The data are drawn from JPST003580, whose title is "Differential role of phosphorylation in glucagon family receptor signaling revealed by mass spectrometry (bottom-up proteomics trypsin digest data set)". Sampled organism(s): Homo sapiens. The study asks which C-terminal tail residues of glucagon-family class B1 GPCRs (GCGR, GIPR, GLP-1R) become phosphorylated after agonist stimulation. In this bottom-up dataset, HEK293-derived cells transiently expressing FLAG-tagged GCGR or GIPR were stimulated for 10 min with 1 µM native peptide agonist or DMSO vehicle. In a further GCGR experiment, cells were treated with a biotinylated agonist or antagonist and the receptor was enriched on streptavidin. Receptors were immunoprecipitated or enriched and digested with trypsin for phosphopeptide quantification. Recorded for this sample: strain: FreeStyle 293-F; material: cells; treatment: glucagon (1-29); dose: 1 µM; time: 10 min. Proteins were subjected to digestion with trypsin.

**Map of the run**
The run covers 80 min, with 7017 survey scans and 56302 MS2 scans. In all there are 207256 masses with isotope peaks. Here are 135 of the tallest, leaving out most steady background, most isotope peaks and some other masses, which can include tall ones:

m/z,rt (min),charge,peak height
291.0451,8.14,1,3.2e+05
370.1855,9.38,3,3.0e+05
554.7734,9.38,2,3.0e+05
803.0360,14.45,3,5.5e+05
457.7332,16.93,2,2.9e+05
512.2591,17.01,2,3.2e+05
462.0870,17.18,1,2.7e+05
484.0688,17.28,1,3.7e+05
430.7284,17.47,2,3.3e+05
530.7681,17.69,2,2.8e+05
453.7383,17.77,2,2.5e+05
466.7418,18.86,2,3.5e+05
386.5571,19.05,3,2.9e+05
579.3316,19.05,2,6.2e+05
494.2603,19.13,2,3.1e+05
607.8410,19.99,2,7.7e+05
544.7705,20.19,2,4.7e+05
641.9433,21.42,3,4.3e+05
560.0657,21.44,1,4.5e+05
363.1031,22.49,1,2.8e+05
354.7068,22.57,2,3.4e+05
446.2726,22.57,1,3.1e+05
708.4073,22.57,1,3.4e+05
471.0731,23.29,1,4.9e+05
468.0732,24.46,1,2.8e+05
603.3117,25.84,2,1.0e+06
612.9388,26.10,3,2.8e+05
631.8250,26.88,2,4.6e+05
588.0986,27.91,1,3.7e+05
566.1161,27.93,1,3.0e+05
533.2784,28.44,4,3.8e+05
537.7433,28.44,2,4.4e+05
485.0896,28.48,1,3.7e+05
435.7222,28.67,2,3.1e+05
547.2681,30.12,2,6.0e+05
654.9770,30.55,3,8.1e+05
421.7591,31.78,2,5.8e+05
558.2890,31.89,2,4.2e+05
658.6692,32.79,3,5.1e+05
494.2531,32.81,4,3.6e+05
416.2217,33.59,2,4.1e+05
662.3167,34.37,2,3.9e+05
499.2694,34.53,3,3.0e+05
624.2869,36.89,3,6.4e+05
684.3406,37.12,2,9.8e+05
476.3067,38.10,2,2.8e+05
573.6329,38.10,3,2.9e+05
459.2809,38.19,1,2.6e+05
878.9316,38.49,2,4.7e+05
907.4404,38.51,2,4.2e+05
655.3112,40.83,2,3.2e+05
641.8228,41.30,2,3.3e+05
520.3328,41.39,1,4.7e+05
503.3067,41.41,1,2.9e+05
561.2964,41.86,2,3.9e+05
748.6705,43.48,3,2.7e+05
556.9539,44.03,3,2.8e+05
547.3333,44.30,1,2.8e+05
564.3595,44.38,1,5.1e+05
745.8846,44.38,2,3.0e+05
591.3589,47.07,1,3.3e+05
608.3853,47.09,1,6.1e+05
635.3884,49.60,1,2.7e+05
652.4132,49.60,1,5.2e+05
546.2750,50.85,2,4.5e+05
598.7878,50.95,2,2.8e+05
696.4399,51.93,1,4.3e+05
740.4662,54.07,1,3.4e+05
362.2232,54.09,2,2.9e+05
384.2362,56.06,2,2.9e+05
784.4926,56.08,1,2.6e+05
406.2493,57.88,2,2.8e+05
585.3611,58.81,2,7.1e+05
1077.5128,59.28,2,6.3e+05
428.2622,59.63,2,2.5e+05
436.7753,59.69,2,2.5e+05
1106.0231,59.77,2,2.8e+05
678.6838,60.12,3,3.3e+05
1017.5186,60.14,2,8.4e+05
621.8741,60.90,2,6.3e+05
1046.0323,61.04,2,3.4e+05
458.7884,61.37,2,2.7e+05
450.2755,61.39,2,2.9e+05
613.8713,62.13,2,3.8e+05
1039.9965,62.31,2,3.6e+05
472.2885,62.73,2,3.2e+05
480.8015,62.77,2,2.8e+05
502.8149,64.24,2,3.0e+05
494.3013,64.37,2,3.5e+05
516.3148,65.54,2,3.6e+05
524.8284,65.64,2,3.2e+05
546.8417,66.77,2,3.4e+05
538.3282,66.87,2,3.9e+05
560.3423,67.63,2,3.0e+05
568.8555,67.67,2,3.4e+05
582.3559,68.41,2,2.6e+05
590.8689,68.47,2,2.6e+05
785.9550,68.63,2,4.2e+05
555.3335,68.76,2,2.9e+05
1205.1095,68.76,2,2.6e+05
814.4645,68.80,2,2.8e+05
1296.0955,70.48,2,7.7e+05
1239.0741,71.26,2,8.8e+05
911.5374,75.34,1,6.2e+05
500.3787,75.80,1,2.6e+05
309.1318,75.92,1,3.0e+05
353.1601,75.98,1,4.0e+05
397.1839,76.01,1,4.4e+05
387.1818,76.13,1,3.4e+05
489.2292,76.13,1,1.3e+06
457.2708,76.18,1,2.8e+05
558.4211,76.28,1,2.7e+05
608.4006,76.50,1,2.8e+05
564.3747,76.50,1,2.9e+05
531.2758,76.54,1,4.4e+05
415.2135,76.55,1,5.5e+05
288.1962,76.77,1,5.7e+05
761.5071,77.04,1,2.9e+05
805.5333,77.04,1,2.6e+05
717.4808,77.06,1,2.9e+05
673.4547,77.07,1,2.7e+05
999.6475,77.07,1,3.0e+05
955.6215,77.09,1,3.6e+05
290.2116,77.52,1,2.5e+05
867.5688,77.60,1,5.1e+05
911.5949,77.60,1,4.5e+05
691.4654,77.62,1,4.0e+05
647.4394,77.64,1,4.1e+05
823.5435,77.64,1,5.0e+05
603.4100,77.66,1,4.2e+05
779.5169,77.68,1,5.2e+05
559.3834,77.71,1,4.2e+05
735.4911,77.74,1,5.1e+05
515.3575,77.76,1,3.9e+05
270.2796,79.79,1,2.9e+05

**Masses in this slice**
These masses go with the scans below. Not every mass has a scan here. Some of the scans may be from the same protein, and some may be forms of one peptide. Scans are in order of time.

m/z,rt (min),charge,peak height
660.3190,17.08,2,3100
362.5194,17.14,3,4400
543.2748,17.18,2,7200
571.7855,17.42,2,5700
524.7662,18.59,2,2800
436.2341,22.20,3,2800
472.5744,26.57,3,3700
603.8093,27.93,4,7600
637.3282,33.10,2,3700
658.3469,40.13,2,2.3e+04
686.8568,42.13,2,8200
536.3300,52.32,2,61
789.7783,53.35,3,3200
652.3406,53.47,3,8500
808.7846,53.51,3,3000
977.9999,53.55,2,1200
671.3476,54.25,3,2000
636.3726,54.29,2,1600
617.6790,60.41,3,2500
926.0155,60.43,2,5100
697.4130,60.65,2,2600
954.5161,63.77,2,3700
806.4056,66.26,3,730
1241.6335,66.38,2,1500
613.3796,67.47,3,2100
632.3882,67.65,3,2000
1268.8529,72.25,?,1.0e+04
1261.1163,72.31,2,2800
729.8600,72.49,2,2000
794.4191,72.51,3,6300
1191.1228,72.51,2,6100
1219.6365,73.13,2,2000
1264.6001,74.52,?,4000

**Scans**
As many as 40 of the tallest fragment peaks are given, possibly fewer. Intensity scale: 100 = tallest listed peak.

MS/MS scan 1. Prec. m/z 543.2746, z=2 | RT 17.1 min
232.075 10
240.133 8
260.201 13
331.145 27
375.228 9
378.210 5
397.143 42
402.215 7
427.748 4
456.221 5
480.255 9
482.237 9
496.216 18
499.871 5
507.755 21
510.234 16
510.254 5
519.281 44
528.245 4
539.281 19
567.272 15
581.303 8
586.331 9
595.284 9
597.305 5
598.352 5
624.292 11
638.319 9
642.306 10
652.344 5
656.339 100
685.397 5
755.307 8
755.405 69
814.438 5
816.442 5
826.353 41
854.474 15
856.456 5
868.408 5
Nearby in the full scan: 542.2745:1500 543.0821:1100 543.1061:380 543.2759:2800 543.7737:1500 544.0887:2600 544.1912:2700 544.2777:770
Fragment matches:
232.08	b2
260.20	y2
331.15	b3
375.23	y3
378.21	y7 2+
427.75	y8 2+
507.76	y9 2+
519.28	y5
539.28	a5
567.27	b5
624.29	b6
638.32	y6-H2O
656.34	y6
755.41	y7
826.35	b8
854.47	y8
Proposed sequence: AC(+57.02)VVHGSDLK
Posterior probability: 0.99

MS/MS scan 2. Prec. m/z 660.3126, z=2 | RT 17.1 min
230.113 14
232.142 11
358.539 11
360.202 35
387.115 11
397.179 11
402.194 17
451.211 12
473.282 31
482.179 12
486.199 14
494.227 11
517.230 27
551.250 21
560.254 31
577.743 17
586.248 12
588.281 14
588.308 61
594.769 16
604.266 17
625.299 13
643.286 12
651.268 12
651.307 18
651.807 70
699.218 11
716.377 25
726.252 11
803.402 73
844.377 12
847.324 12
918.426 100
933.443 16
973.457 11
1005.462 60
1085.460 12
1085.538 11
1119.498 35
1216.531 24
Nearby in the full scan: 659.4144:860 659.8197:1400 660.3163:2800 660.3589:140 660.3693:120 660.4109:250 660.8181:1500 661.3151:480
Fragment matches:
232.14	y2
360.20	y3
402.19	b4
451.21	y8-NH3 2+
473.28	y4
494.23	y9-H2O 2+
517.23	b5
551.25	y10-H2O 2+
560.25	y10 2+
586.25	b6-H2O
588.31	y5
594.77	y11-H2O 2+
604.27	b6
651.31	precursor-H2O 2+
651.81	precursor-NH3 2+
716.38	y6
803.40	y7
918.43	y8
1005.46	y9
1119.50	y10
Proposed sequence: LSNSDSQDIQGR
Posterior probability: 0.99

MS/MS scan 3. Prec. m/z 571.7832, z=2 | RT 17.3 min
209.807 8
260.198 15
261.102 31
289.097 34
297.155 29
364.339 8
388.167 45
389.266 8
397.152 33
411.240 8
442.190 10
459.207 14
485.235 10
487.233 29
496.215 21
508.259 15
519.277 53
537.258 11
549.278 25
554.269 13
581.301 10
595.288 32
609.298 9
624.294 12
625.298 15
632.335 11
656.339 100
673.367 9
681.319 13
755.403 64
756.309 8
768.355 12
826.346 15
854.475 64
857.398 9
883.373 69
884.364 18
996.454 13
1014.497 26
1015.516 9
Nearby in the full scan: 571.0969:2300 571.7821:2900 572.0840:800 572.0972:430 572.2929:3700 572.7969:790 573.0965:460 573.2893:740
Relative to scan 1, this peptide measures about 57.02 Da heavier. Recurring here: that scan's y2, y5, y6, y7 and y8. Shifted by that mass: scan 1's b2 to 289.10, b3 to 388.17, b5 to 624.29, b6 to 681.32, b8 to 883.37.
Fragment matches:
260.20	y2
261.10	a2
289.10	b2
388.17	b3
442.19	b8 2+
487.23	b4
519.28	y5
624.29	b5
656.34	y6
681.32	b6
755.40	y7
768.36	b7
854.48	y8
883.37	b8
996.45	b9
1014.50	y9
Proposed sequence: (+57.02)-AC(+57.02)VVHGSDLK
Posterior probability: 0.85
Lower-ranked matches: another sequence or form (0.15)

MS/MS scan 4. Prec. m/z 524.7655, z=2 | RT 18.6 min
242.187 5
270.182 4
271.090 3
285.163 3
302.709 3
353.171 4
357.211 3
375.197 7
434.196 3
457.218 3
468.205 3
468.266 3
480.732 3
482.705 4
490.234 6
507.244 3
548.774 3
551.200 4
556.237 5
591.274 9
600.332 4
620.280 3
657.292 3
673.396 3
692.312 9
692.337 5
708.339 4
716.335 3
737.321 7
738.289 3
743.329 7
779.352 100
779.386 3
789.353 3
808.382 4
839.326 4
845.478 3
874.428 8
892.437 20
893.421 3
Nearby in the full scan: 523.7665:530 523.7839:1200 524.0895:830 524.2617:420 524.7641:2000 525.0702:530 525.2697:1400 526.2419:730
Fragment matches:
242.19	a2
270.18	b2
357.21	b3
375.20	y3
490.23	y4
591.27	y5
692.31	y6
779.35	y7
874.43	b8
892.44	y8
Proposed sequence: (+57.02)-VISTTDAER
Posterior probability: 0.85
Lower-ranked matches: another sequence or form (0.15)

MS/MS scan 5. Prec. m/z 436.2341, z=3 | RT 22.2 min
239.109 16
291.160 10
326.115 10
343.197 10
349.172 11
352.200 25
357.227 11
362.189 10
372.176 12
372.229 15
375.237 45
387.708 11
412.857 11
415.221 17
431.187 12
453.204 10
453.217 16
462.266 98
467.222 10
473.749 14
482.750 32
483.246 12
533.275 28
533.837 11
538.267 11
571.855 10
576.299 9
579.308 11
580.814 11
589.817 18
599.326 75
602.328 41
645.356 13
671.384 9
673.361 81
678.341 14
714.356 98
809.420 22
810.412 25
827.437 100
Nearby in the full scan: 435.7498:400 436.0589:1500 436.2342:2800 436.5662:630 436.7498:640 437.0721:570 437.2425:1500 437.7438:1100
Fragment matches:
291.16	y5-H2O 2+
343.20	b3
352.20	internal-LTH
357.23	y3-H2O
375.24	y3
462.27	y4
467.22	internal-THID
473.75	y8-H2O 2+
482.75	y8 2+
533.28	y9 2+
580.81	y10-H2O 2+
589.82	y10 2+
599.33	y5
714.36	y6
809.42	y7-H2O
810.41	y7-NH3
827.44	y7
Proposed sequence: (+57.02)-ALTHIDHSLSR
Posterior probability: 0.85
Lower-ranked matches: another sequence or form (0.15)

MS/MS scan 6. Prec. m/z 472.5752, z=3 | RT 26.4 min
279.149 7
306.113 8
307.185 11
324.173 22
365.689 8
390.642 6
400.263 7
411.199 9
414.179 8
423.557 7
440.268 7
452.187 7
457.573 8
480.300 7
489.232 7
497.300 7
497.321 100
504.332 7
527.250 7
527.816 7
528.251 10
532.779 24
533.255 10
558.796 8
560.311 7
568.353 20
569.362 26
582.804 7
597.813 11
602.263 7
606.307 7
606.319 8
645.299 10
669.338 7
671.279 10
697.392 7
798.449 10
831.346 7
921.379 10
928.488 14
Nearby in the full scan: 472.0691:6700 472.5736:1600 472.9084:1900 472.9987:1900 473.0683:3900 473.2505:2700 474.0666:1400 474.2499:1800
Fragment matches:
324.17	a2
400.26	y3
414.18	internal-FHE
480.30	y4-NH3
489.23	b3
497.32	y4
532.78	y9 2+
568.35	y5
606.31	y10 2+
697.39	y6
798.45	y7
Proposed sequence: (+57.02)-FFHETEAPRPK
Posterior probability: 0.85
Lower-ranked matches: another sequence or form (0.15)

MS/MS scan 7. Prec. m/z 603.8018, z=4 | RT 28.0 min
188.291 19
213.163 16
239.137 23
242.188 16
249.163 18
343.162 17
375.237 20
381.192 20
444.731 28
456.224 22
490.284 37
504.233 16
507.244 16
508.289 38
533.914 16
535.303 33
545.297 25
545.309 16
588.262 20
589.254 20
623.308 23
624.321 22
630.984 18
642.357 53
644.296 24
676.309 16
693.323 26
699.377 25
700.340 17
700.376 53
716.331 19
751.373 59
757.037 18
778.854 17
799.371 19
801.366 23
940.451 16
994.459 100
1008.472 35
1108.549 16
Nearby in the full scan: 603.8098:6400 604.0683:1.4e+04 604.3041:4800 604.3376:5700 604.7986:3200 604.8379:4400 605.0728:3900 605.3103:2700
Fragment matches:
242.19	a2
535.30	b4
545.31	y5
623.31	b16 3+
642.36	y6
699.38	y7
Proposed sequence: (+57.02)-VLQHYQESDKGEELGPGNVQK
Posterior probability: 0.25
Lower-ranked matches: VLQH(+57.02)YQESDKGEELGPGNVQK (0.10); another sequence or form (0.65)

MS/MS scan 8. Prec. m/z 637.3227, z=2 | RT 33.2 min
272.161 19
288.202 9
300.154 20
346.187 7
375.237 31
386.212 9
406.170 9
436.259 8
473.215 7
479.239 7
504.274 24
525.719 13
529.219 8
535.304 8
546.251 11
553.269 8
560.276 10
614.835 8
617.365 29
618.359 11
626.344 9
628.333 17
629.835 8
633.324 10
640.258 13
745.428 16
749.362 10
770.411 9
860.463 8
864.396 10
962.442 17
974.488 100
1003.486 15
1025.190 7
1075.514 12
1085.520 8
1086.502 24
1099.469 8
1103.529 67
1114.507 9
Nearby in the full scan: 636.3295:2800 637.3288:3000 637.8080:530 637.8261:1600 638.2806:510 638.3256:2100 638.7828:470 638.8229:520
Fragment matches:
272.16	a2
288.20	y2
300.15	b2
375.24	y3
479.24	y8-NH3 2+
504.27	y4
529.22	b4
617.37	y5
640.26	b5-NH3
745.43	y6
860.46	y7
974.49	y8
1085.52	y9-H2O
1086.50	y9-NH3
1103.53	y9
Proposed sequence: (+57.02)-LENDQIESLR
Posterior probability: 0.75
Lower-ranked matches: another sequence or form (0.25)

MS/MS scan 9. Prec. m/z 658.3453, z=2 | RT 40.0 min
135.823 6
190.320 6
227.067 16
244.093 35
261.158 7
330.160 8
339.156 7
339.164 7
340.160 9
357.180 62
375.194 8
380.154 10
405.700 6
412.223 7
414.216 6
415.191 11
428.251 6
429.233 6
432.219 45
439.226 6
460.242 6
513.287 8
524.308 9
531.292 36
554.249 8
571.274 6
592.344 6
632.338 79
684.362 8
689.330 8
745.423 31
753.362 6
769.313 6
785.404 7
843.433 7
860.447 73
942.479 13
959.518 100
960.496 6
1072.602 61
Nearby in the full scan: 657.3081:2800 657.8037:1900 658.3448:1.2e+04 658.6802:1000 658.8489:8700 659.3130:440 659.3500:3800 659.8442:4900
Fragment matches:
227.07	b2-NH3
244.09	b2
261.16	y2
339.16	b3-H2O
357.18	b3
375.19	y3
415.19	y4-NH3
429.23	internal-VDLT
432.22	y4
439.23	b4-NH3
531.29	y5
554.25	b5-NH3
571.27	b5
632.34	y6
684.36	b6
745.42	y7
785.40	b7
843.43	y8-NH3
860.45	y8
942.48	y9-NH3
959.52	y9
1072.60	y10
Proposed sequence: DQIVDLTVGNNK
Posterior probability: 0.99

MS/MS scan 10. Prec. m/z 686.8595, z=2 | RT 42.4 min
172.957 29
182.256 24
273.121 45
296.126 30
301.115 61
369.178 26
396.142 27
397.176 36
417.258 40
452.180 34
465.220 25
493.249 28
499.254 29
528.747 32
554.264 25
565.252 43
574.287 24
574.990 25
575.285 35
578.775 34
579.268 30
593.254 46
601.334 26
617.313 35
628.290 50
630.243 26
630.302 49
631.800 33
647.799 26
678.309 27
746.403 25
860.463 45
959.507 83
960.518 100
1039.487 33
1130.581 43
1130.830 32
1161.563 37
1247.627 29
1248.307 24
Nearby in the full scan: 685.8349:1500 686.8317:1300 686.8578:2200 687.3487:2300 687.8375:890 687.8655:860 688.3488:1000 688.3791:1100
Fragment matches:
273.12	a2
301.12	b2
397.18	b3-NH3
628.29	b5
860.46	y8
959.51	y9
960.52	y9 M+1
Proposed sequence: (+57.02)-DQIVDLTVGNNK
Posterior probability: 0.40
Lower-ranked matches: another sequence or form (0.60)

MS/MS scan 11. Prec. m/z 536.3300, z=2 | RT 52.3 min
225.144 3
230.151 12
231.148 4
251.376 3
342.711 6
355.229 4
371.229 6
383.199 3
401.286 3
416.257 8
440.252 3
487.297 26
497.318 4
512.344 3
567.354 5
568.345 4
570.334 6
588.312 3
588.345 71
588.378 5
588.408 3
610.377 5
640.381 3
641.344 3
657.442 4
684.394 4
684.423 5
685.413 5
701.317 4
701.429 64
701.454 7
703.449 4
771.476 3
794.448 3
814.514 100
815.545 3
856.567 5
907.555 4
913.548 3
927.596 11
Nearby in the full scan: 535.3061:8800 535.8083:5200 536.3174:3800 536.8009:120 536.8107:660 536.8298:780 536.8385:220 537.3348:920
Fragment matches:
230.15	a2
371.23	b3
416.26	y3
487.30	y4
567.35	b5-H2O
570.33	y5-H2O
588.35	y5
701.43	y6
814.51	y7
927.60	y8
Proposed sequence: (+57.02)-SLILTALQR
Posterior probability: 0.85
Lower-ranked matches: another sequence or form (0.15)

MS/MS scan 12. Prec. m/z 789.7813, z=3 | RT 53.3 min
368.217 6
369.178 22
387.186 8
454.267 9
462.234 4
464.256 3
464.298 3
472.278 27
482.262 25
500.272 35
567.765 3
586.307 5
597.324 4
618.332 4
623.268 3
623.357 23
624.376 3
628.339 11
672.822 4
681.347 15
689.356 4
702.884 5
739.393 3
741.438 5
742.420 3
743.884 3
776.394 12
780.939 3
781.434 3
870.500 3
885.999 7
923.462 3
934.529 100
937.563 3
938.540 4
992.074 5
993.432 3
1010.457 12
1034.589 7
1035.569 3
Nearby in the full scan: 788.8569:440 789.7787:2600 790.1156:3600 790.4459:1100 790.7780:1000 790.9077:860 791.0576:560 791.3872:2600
Fragment matches:
369.18	b4-H2O
387.19	b4
464.30	internal-PPLR
472.28	a5
482.26	b5-H2O
500.27	b5
597.32	b6
628.34	y6
702.88	y13 2+
741.44	y7
780.94	y14 2+
781.43	y14 2+ M+1
870.50	b16 2+
886.00	y16 2+
934.53	y17 2+
937.56	y9
1034.59	y19 2+
Proposed sequence: GLESLPPLRPQQNPVLPVAGER
Posterior probability: 0.90

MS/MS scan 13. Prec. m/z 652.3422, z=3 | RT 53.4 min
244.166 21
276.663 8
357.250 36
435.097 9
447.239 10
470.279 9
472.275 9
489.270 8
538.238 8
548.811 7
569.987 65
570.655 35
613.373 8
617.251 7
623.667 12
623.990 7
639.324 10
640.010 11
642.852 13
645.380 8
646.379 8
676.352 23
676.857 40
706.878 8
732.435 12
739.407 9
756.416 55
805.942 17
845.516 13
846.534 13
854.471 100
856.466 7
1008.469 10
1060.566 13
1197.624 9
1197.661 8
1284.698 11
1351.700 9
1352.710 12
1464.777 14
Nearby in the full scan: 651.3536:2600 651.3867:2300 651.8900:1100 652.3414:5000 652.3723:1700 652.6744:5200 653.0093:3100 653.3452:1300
Fragment matches:
244.17	y2
357.25	y3
472.28	y4
489.27	internal-LFLD
569.99	y15 3+
642.85	y11 2+
706.88	y12 2+
732.44	y6
756.42	y13 2+
805.94	y14 2+
845.52	y7
854.47	y15 2+
1197.66	y10
1284.70	y11
Proposed sequence: SC(+57.02)PVVQSSQHLFLDLPK
Posterior probability: 0.99

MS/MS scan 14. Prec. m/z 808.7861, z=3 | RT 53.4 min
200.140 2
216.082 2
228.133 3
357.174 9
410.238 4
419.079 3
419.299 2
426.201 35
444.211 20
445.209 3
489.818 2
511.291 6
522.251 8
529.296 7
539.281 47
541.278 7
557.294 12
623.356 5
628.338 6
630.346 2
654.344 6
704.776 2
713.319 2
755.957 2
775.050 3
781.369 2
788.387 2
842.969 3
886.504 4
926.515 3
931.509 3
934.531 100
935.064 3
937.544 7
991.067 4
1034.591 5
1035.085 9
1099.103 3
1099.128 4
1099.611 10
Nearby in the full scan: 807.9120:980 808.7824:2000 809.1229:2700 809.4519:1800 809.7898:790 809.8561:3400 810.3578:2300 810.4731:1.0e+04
Fragment matches:
200.14	a2
228.13	b2
357.17	b3
426.20	b4-H2O
444.21	b4
529.30	a5
539.28	b5-H2O
557.29	b5
623.36	b11 2+
628.34	y6
654.34	b6
934.53	y17 2+
937.54	y9
991.07	y18 2+
1034.59	y19 2+
1035.09	y19 2+ M+1
1099.10	y20 2+
1099.61	b10-H2O
Proposed sequence: (+57.02)-GLESLPPLRPQQNPVLPVAGER
Posterior probability: 0.40
Lower-ranked matches: another sequence or form (0.60)

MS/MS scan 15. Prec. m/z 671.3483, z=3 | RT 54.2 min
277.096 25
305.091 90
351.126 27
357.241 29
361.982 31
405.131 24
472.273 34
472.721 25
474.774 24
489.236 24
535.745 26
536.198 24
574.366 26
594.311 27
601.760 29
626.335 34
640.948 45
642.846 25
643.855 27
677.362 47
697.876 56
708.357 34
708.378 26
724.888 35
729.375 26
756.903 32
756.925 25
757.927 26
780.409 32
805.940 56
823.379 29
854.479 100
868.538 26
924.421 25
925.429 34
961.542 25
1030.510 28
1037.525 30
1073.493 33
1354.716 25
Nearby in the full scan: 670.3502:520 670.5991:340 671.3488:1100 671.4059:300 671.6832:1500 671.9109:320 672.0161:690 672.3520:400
Fragment matches:
277.10	a2
305.09	b2
357.24	y3
472.27	y4
642.85	y11 2+
697.88	y12-H2O 2+
805.94	y14 2+
854.48	y15 2+
Proposed sequence: (+57.02)-SC(+57.02)PVVQSSQHLFLDLPK
Posterior probability: 0.35
Lower-ranked matches: another sequence or form (0.65)

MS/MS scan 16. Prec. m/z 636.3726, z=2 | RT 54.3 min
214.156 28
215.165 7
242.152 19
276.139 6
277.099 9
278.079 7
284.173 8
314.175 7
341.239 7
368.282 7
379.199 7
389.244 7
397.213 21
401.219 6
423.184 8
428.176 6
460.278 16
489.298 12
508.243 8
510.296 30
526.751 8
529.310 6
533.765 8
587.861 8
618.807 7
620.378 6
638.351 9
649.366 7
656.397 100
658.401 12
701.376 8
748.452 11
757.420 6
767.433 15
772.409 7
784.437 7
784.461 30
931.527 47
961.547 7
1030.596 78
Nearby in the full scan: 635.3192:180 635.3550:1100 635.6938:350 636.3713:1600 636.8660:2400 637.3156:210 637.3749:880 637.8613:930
Fragment matches:
214.16	a2
242.15	b2
314.18	internal-AEL
389.24	y3
397.21	internal-PVAE
460.28	y4
510.30	internal-PVAEL
656.40	y6
767.43	y7-NH3
784.46	y7
931.53	y8
1030.60	y9
Proposed sequence: (+57.02)-ALVFQPVAELK
Posterior probability: 0.65
Lower-ranked matches: another sequence or form (0.35)

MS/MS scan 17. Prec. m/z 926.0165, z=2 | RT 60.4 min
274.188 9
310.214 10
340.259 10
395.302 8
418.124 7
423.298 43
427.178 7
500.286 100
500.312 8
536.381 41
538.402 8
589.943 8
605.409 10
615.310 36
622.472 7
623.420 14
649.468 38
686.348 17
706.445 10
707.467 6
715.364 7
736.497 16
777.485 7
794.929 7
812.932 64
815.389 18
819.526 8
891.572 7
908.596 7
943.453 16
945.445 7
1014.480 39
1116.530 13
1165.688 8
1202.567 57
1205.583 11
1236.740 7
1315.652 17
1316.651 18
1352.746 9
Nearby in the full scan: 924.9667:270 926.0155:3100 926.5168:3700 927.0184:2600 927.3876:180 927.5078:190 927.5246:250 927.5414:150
Fragment matches:
274.19	y2
310.21	internal-LPV
395.30	a4
423.30	b4
500.29	y4
536.38	b5
615.31	y5
649.47	b6
686.35	y6
736.50	b7
812.93	y15 2+
815.39	y7
819.53	b8-H2O
908.60	b9
943.45	y8
1014.48	y9
1165.69	b11
1202.57	y11
1236.74	b12
1315.65	y12
1316.65	y12 M+1
Proposed sequence: LLPVLLSTAQEADPEVR
Posterior probability: 0.99

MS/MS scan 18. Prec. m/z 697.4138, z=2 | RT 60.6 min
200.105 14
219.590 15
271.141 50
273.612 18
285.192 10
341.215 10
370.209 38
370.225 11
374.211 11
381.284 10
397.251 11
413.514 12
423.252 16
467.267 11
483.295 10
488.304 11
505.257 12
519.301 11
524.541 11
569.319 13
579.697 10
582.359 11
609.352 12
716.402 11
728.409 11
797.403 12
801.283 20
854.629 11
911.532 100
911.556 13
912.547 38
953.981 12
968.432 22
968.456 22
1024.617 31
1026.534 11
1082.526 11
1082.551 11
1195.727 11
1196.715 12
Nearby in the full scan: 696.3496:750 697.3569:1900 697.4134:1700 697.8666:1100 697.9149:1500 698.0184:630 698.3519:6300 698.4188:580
Fragment matches:
200.11	b2
271.14	b3
370.21	b4
374.21	y3
483.30	b5
911.53	y8
1024.62	y9
Proposed sequence: (+57.02)-AAAVLPVLDLAQR
Posterior probability: 0.40
Lower-ranked matches: another sequence or form (0.60)

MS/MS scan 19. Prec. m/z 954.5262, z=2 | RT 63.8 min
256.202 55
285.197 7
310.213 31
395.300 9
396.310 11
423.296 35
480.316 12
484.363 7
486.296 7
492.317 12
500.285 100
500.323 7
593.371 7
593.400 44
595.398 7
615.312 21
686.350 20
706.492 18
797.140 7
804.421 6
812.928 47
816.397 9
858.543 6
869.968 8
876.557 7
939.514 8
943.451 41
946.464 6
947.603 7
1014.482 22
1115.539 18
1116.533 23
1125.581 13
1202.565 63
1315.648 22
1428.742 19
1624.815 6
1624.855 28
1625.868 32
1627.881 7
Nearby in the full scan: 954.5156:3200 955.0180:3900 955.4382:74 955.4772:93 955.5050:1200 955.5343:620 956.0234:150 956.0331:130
Against scan 17, this peptide measures about 57.02 Da heavier. Recurring here: that scan's y4, y5, y6, y8, y9, y11, y12 and y15 2+. Shifted by that mass: that scan's b4 to 480.32, b5 to 593.40, b6 to 706.49.
Fragment matches:
256.20	a2
310.21	internal-LPV
423.30	internal-LPVL
480.32	b4
500.29	y4
593.40	b5
615.31	y5
686.35	y6
706.49	b6
804.42	y15-NH3 2+
812.93	y15 2+
876.56	b8-H2O
943.45	y8
947.60	b9-H2O
1014.48	y9
1115.54	y10
1116.53	y10 M+1
1202.57	y11
1315.65	y12
1428.74	y13
1624.86	y15
1625.87	y15 M+1
Proposed sequence: (+57.02)-LLPVLLSTAQEADPEVR
Posterior probability: 0.70
Lower-ranked matches: another sequence or form (0.30)

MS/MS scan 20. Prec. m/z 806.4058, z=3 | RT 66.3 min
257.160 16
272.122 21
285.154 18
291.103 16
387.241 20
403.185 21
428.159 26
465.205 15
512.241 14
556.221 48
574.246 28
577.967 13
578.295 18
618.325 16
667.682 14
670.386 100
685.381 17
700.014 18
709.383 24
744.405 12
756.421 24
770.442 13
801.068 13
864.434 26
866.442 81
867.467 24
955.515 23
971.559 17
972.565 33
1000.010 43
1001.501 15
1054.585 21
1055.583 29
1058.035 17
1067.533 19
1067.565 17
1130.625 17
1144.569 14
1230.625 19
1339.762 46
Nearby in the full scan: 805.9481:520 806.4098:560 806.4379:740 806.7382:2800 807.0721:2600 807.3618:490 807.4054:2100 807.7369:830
Fragment matches:
257.16	a2
285.15	b2
428.16	b3-NH3
556.22	b4-NH3
618.33	y6
866.44	y16 2+
1058.04	y19-H2O 2+
1067.57	y10
1230.63	y11
Proposed sequence: (+57.02)-QVC(+57.02)QLPGLFSYAQHIASIDGR
Posterior probability: 0.25
Lower-ranked matches: another sequence or form (0.75)

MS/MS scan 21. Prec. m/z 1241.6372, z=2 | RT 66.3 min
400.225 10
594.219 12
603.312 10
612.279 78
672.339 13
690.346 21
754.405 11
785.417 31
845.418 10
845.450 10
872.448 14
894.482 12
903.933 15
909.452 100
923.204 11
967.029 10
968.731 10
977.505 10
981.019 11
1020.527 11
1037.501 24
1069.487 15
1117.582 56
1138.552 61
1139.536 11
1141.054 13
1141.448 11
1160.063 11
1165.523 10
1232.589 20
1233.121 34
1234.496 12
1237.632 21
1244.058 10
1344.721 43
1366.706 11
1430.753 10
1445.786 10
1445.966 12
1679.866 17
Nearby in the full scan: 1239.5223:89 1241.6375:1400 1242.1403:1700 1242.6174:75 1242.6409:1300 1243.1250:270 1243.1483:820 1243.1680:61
Fragment matches:
603.31	b5
612.28	y5
672.34	b6-H2O
690.35	b6
785.42	b7-H2O
845.45	y8-CH4SO
872.45	b8-H2O
909.45	y8
1037.50	y9
1117.58	b10
1138.55	y10
1233.12	precursor-NH3 2+
1237.63	y11
1344.72	b12
1445.79	b13
1679.87	y15
Proposed sequence: (+57.02)-LLDFGSLSNLQVTQPTVGM(+15.99)NFK
Posterior probability: 0.35
Lower-ranked matches: another sequence or form (0.65)

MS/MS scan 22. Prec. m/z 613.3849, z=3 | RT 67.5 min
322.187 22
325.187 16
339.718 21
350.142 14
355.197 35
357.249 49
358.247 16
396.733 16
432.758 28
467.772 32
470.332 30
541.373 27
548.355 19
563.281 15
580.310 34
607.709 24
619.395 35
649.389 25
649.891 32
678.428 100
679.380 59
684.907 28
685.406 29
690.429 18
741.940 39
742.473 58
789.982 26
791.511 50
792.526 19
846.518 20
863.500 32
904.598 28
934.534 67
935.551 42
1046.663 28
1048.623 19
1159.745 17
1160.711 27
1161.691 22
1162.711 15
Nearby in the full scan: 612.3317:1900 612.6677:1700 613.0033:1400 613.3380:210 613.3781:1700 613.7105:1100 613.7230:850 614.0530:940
Fragment matches:
322.19	internal-LHA
325.19	internal-PQV
339.72	y6 2+
355.20	b3
357.25	y3
396.73	b7 2+
467.77	b9 2+
470.33	y4
541.37	y5
563.28	b5-NH3
580.31	b5
607.71	precursor-NH3 3+
649.39	b12 2+
649.89	b12 2+ M+1
678.43	y6
679.38	b6
684.91	b13 2+
685.41	b13 2+ M+1
742.47	y14 2+
789.98	b15 2+
791.51	y7
846.52	b16 2+
863.50	b8
904.60	y8
934.53	b9
1046.66	y10
1159.75	y11
1160.71	b11
Proposed sequence: KPEPQVLAALLHALPLK
Posterior probability: 0.99

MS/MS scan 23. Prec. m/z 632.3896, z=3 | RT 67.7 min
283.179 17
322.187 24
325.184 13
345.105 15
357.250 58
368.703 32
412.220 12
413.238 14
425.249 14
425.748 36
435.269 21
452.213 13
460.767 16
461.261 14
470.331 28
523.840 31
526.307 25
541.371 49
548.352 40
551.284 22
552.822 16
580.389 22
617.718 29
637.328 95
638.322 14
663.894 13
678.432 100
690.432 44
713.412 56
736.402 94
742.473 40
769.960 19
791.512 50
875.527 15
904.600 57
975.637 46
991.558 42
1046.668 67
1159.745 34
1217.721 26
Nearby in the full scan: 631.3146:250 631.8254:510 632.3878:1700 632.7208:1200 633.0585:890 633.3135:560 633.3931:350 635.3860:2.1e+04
Against scan 22, this peptide measures about 57.01 Da heavier. Recurring here: that scan's y4, y5, y6, y7, y8, y10, y11 and y14 2+. Shifted by that mass, divided by the ion's charge: that scan's b3 to 412.22, b5 to 637.33, b6 to 736.40, b7 2+ to 425.25, b9 to 991.56.
Fragment matches:
283.18	b2
322.19	internal-LHA
357.25	y3
368.70	b6 2+
412.22	b3
425.25	b7 2+
435.27	internal-ALLH
452.21	internal-PEPQ
460.77	b8 2+
470.33	y4
523.84	y10 2+
541.37	y5
551.28	internal-PEPQV
552.82	b10 2+
580.39	y11 2+
637.33	b5
678.43	y6
713.41	b13 2+
736.40	b6
742.47	y14 2+
769.96	b14 2+
791.51	y7
904.60	y8
975.64	y9
991.56	b9
1046.67	y10
1159.75	y11
1217.72	b11
Proposed sequence: (+57.02)-KPEPQVLAALLHALPLK
Posterior probability: 0.60
Lower-ranked matches: KPE(+57.02)PQVLAALLHALPLK (0.05); another sequence or form (0.35)

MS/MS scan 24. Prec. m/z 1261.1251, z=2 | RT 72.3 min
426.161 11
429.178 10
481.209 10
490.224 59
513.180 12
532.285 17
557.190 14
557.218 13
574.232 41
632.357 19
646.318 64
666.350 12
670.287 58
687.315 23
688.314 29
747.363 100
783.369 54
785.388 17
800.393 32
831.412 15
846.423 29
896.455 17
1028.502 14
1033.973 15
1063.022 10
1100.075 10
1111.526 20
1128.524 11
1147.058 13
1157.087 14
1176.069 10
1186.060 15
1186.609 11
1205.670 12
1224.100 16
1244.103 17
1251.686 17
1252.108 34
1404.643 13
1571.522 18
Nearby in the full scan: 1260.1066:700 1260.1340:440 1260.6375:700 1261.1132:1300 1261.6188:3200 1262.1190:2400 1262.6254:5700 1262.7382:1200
Fragment matches:
426.16	b4-NH3
490.22	y4
574.23	b5
646.32	y6
670.29	b6-NH3
687.32	b6
747.36	y7
783.37	b7-NH3
800.39	b7
846.42	y8
896.46	b8-NH3
1028.50	b9
1252.11	precursor-H2O 2+
1404.64	b12
Proposed sequence: (+57.02)-QAADMILLDDNFASIVTGVEEGR
Posterior probability: 0.35
Lower-ranked matches: another sequence or form (0.65)

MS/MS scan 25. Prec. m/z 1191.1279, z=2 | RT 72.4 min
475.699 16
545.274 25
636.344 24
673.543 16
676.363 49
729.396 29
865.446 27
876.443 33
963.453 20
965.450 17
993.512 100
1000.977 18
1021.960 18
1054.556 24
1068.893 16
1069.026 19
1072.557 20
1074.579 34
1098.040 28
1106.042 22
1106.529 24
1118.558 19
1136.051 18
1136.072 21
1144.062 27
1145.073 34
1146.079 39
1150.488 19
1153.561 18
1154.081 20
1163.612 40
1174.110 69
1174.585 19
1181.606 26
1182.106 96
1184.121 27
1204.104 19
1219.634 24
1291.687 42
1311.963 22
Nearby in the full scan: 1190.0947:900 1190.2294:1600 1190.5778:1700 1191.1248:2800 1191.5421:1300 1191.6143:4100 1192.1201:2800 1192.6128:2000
Fragment matches:
545.27	b6-H2O
636.34	y5
676.36	b7
729.40	b8-H2O
865.45	y8
876.44	b9
993.51	y10
1072.56	b11-H2O
1163.61	y12
1182.11	precursor-H2O 2+
Proposed sequence: SFAVGTLAETIQGLGAASAQFVSR
Posterior probability: 0.90

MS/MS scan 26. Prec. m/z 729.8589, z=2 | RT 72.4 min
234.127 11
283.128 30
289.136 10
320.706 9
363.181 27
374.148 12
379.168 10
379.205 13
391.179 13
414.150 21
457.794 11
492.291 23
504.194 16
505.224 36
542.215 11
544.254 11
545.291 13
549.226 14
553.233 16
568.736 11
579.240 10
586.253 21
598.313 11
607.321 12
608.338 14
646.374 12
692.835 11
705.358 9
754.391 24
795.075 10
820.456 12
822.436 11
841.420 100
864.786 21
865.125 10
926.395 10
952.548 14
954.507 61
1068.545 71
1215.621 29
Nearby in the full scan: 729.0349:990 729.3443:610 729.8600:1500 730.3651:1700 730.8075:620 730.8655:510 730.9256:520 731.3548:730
Fragment matches:
363.18	a2
379.21	y3
391.18	b2
492.29	y4
505.22	b3
607.32	y5
754.39	y6
841.42	y7
954.51	y8
1068.55	y9
1215.62	y10
Proposed sequence: (+57.02)-WFNISFDIFGR
Posterior probability: 0.90

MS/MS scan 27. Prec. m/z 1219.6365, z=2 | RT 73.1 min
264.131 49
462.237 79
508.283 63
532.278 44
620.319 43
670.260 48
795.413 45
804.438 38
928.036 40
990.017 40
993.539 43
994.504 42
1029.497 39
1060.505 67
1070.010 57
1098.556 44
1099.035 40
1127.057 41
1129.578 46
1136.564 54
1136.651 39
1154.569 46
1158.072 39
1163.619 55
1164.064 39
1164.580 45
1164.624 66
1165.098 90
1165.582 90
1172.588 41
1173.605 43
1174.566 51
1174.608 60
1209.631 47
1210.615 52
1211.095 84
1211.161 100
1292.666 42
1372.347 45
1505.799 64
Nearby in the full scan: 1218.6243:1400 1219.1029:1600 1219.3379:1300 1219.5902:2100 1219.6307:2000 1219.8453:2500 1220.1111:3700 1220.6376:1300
Fragment matches:
264.13	a2
462.24	b4
508.28	y4
804.44	b8
1129.58	b11-H2O
1163.62	y12
1164.62	y12 M+1
1210.62	precursor-H2O 2+
1505.80	y15
Proposed sequence: (+57.02)-SFAVGTLAETIQGLGAASAQFVSR
Posterior probability: 0.30
Lower-ranked matches: another sequence or form (0.70)

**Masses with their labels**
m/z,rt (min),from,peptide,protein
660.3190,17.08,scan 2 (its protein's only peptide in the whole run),LSNSDSQDIQGR,TRAFD1 (rests on one peptide)
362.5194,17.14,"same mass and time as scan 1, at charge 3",AC(+57.02)VVHGSDLK,ATP1A1 (or a close relative)
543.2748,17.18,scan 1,AC(+57.02)VVHGSDLK,ATP1A1 (or a close relative)
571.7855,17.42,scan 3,(+57.02)-AC(+57.02)VVHGSDLK,ATP1A1 (or a close relative)
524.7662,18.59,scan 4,(+57.02)-VISTTDAER,PGM3
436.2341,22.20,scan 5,(+57.02)-ALTHIDHSLSR,MARS1
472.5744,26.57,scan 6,(+57.02)-FFHETEAPRPK,NDUFA6
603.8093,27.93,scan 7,(+57.02)-VLQHYQESDKGEELGPGNVQK (only a guess),"MTCH2, if the peptide is right"
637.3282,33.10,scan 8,(+57.02)-LENDQIESLR (uncertain),"MARS1, if the peptide is right"
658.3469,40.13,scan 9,DQIVDLTVGNNK,"KRT9 (or a close relative), a contaminant"
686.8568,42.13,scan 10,(+57.02)-DQIVDLTVGNNK (only a guess),"KRT9 (or a close relative), a contaminant, if the peptide is right"
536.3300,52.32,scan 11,(+57.02)-SLILTALQR,IPO4
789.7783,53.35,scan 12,GLESLPPLRPQQNPVLPVAGER,MARS1
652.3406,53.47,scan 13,SC(+57.02)PVVQSSQHLFLDLPK,MARS1
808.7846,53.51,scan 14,(+57.02)-GLESLPPLRPQQNPVLPVAGER (only a guess),"MARS1, if the peptide is right"
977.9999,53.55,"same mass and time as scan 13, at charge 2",SC(+57.02)PVVQSSQHLFLDLPK,MARS1
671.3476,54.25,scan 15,(+57.02)-SC(+57.02)PVVQSSQHLFLDLPK (only a guess),"MARS1, if the peptide is right"
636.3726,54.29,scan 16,(+57.02)-ALVFQPVAELK (uncertain),"PFKM, if the peptide is right"
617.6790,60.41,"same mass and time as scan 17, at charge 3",LLPVLLSTAQEADPEVR,IPO4
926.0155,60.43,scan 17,LLPVLLSTAQEADPEVR,IPO4
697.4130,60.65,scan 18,(+57.02)-AAAVLPVLDLAQR (only a guess),"NDUFV2, if the peptide is right"
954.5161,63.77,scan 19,(+57.02)-LLPVLLSTAQEADPEVR (uncertain),"IPO4, if the peptide is right"
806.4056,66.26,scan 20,(+57.02)-QVC(+57.02)QLPGLFSYAQHIASIDGR (only a guess),"MTCH2, if the peptide is right"
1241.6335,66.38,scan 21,(+57.02)-LLDFGSLSNLQVTQPTVGM(+15.99)NFK (only a guess),"RPS17, if the peptide is right"
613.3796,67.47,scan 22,KPEPQVLAALLHALPLK,IPO4
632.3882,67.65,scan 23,(+57.02)-KPEPQVLAALLHALPLK (uncertain),"IPO4, if the peptide is right"
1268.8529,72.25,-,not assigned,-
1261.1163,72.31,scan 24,(+57.02)-QAADMILLDDNFASIVTGVEEGR (only a guess),"ATP1A1 (or a close relative), if the peptide is right"
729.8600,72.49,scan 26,(+57.02)-WFNISFDIFGR,MARS1
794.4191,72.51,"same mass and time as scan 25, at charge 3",SFAVGTLAETIQGLGAASAQFVSR,IPO4
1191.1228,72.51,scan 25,SFAVGTLAETIQGLGAASAQFVSR,IPO4
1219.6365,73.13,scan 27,(+57.02)-SFAVGTLAETIQGLGAASAQFVSR (only a guess),"IPO4, if the peptide is right"
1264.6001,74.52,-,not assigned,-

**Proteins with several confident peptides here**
- Scans 5, 12, 13 and 26: 4 peptides of Methionine--tRNA ligase, cytoplasmic (MARS1, P56192). These scans cover residues 120-130, 243-264, 346-356 and 440-456 of its 900 residues. Scans 8, 14 and 15 may belong here too.
- Scans 11, 17, 22 and 25: 4 peptides of Importin-4 (IPO4, Q8TEX9). These scans cover residues 82-90, 876-916 and 976-992 of its 1081 residues. Scans 19, 23 and 27 may belong here too.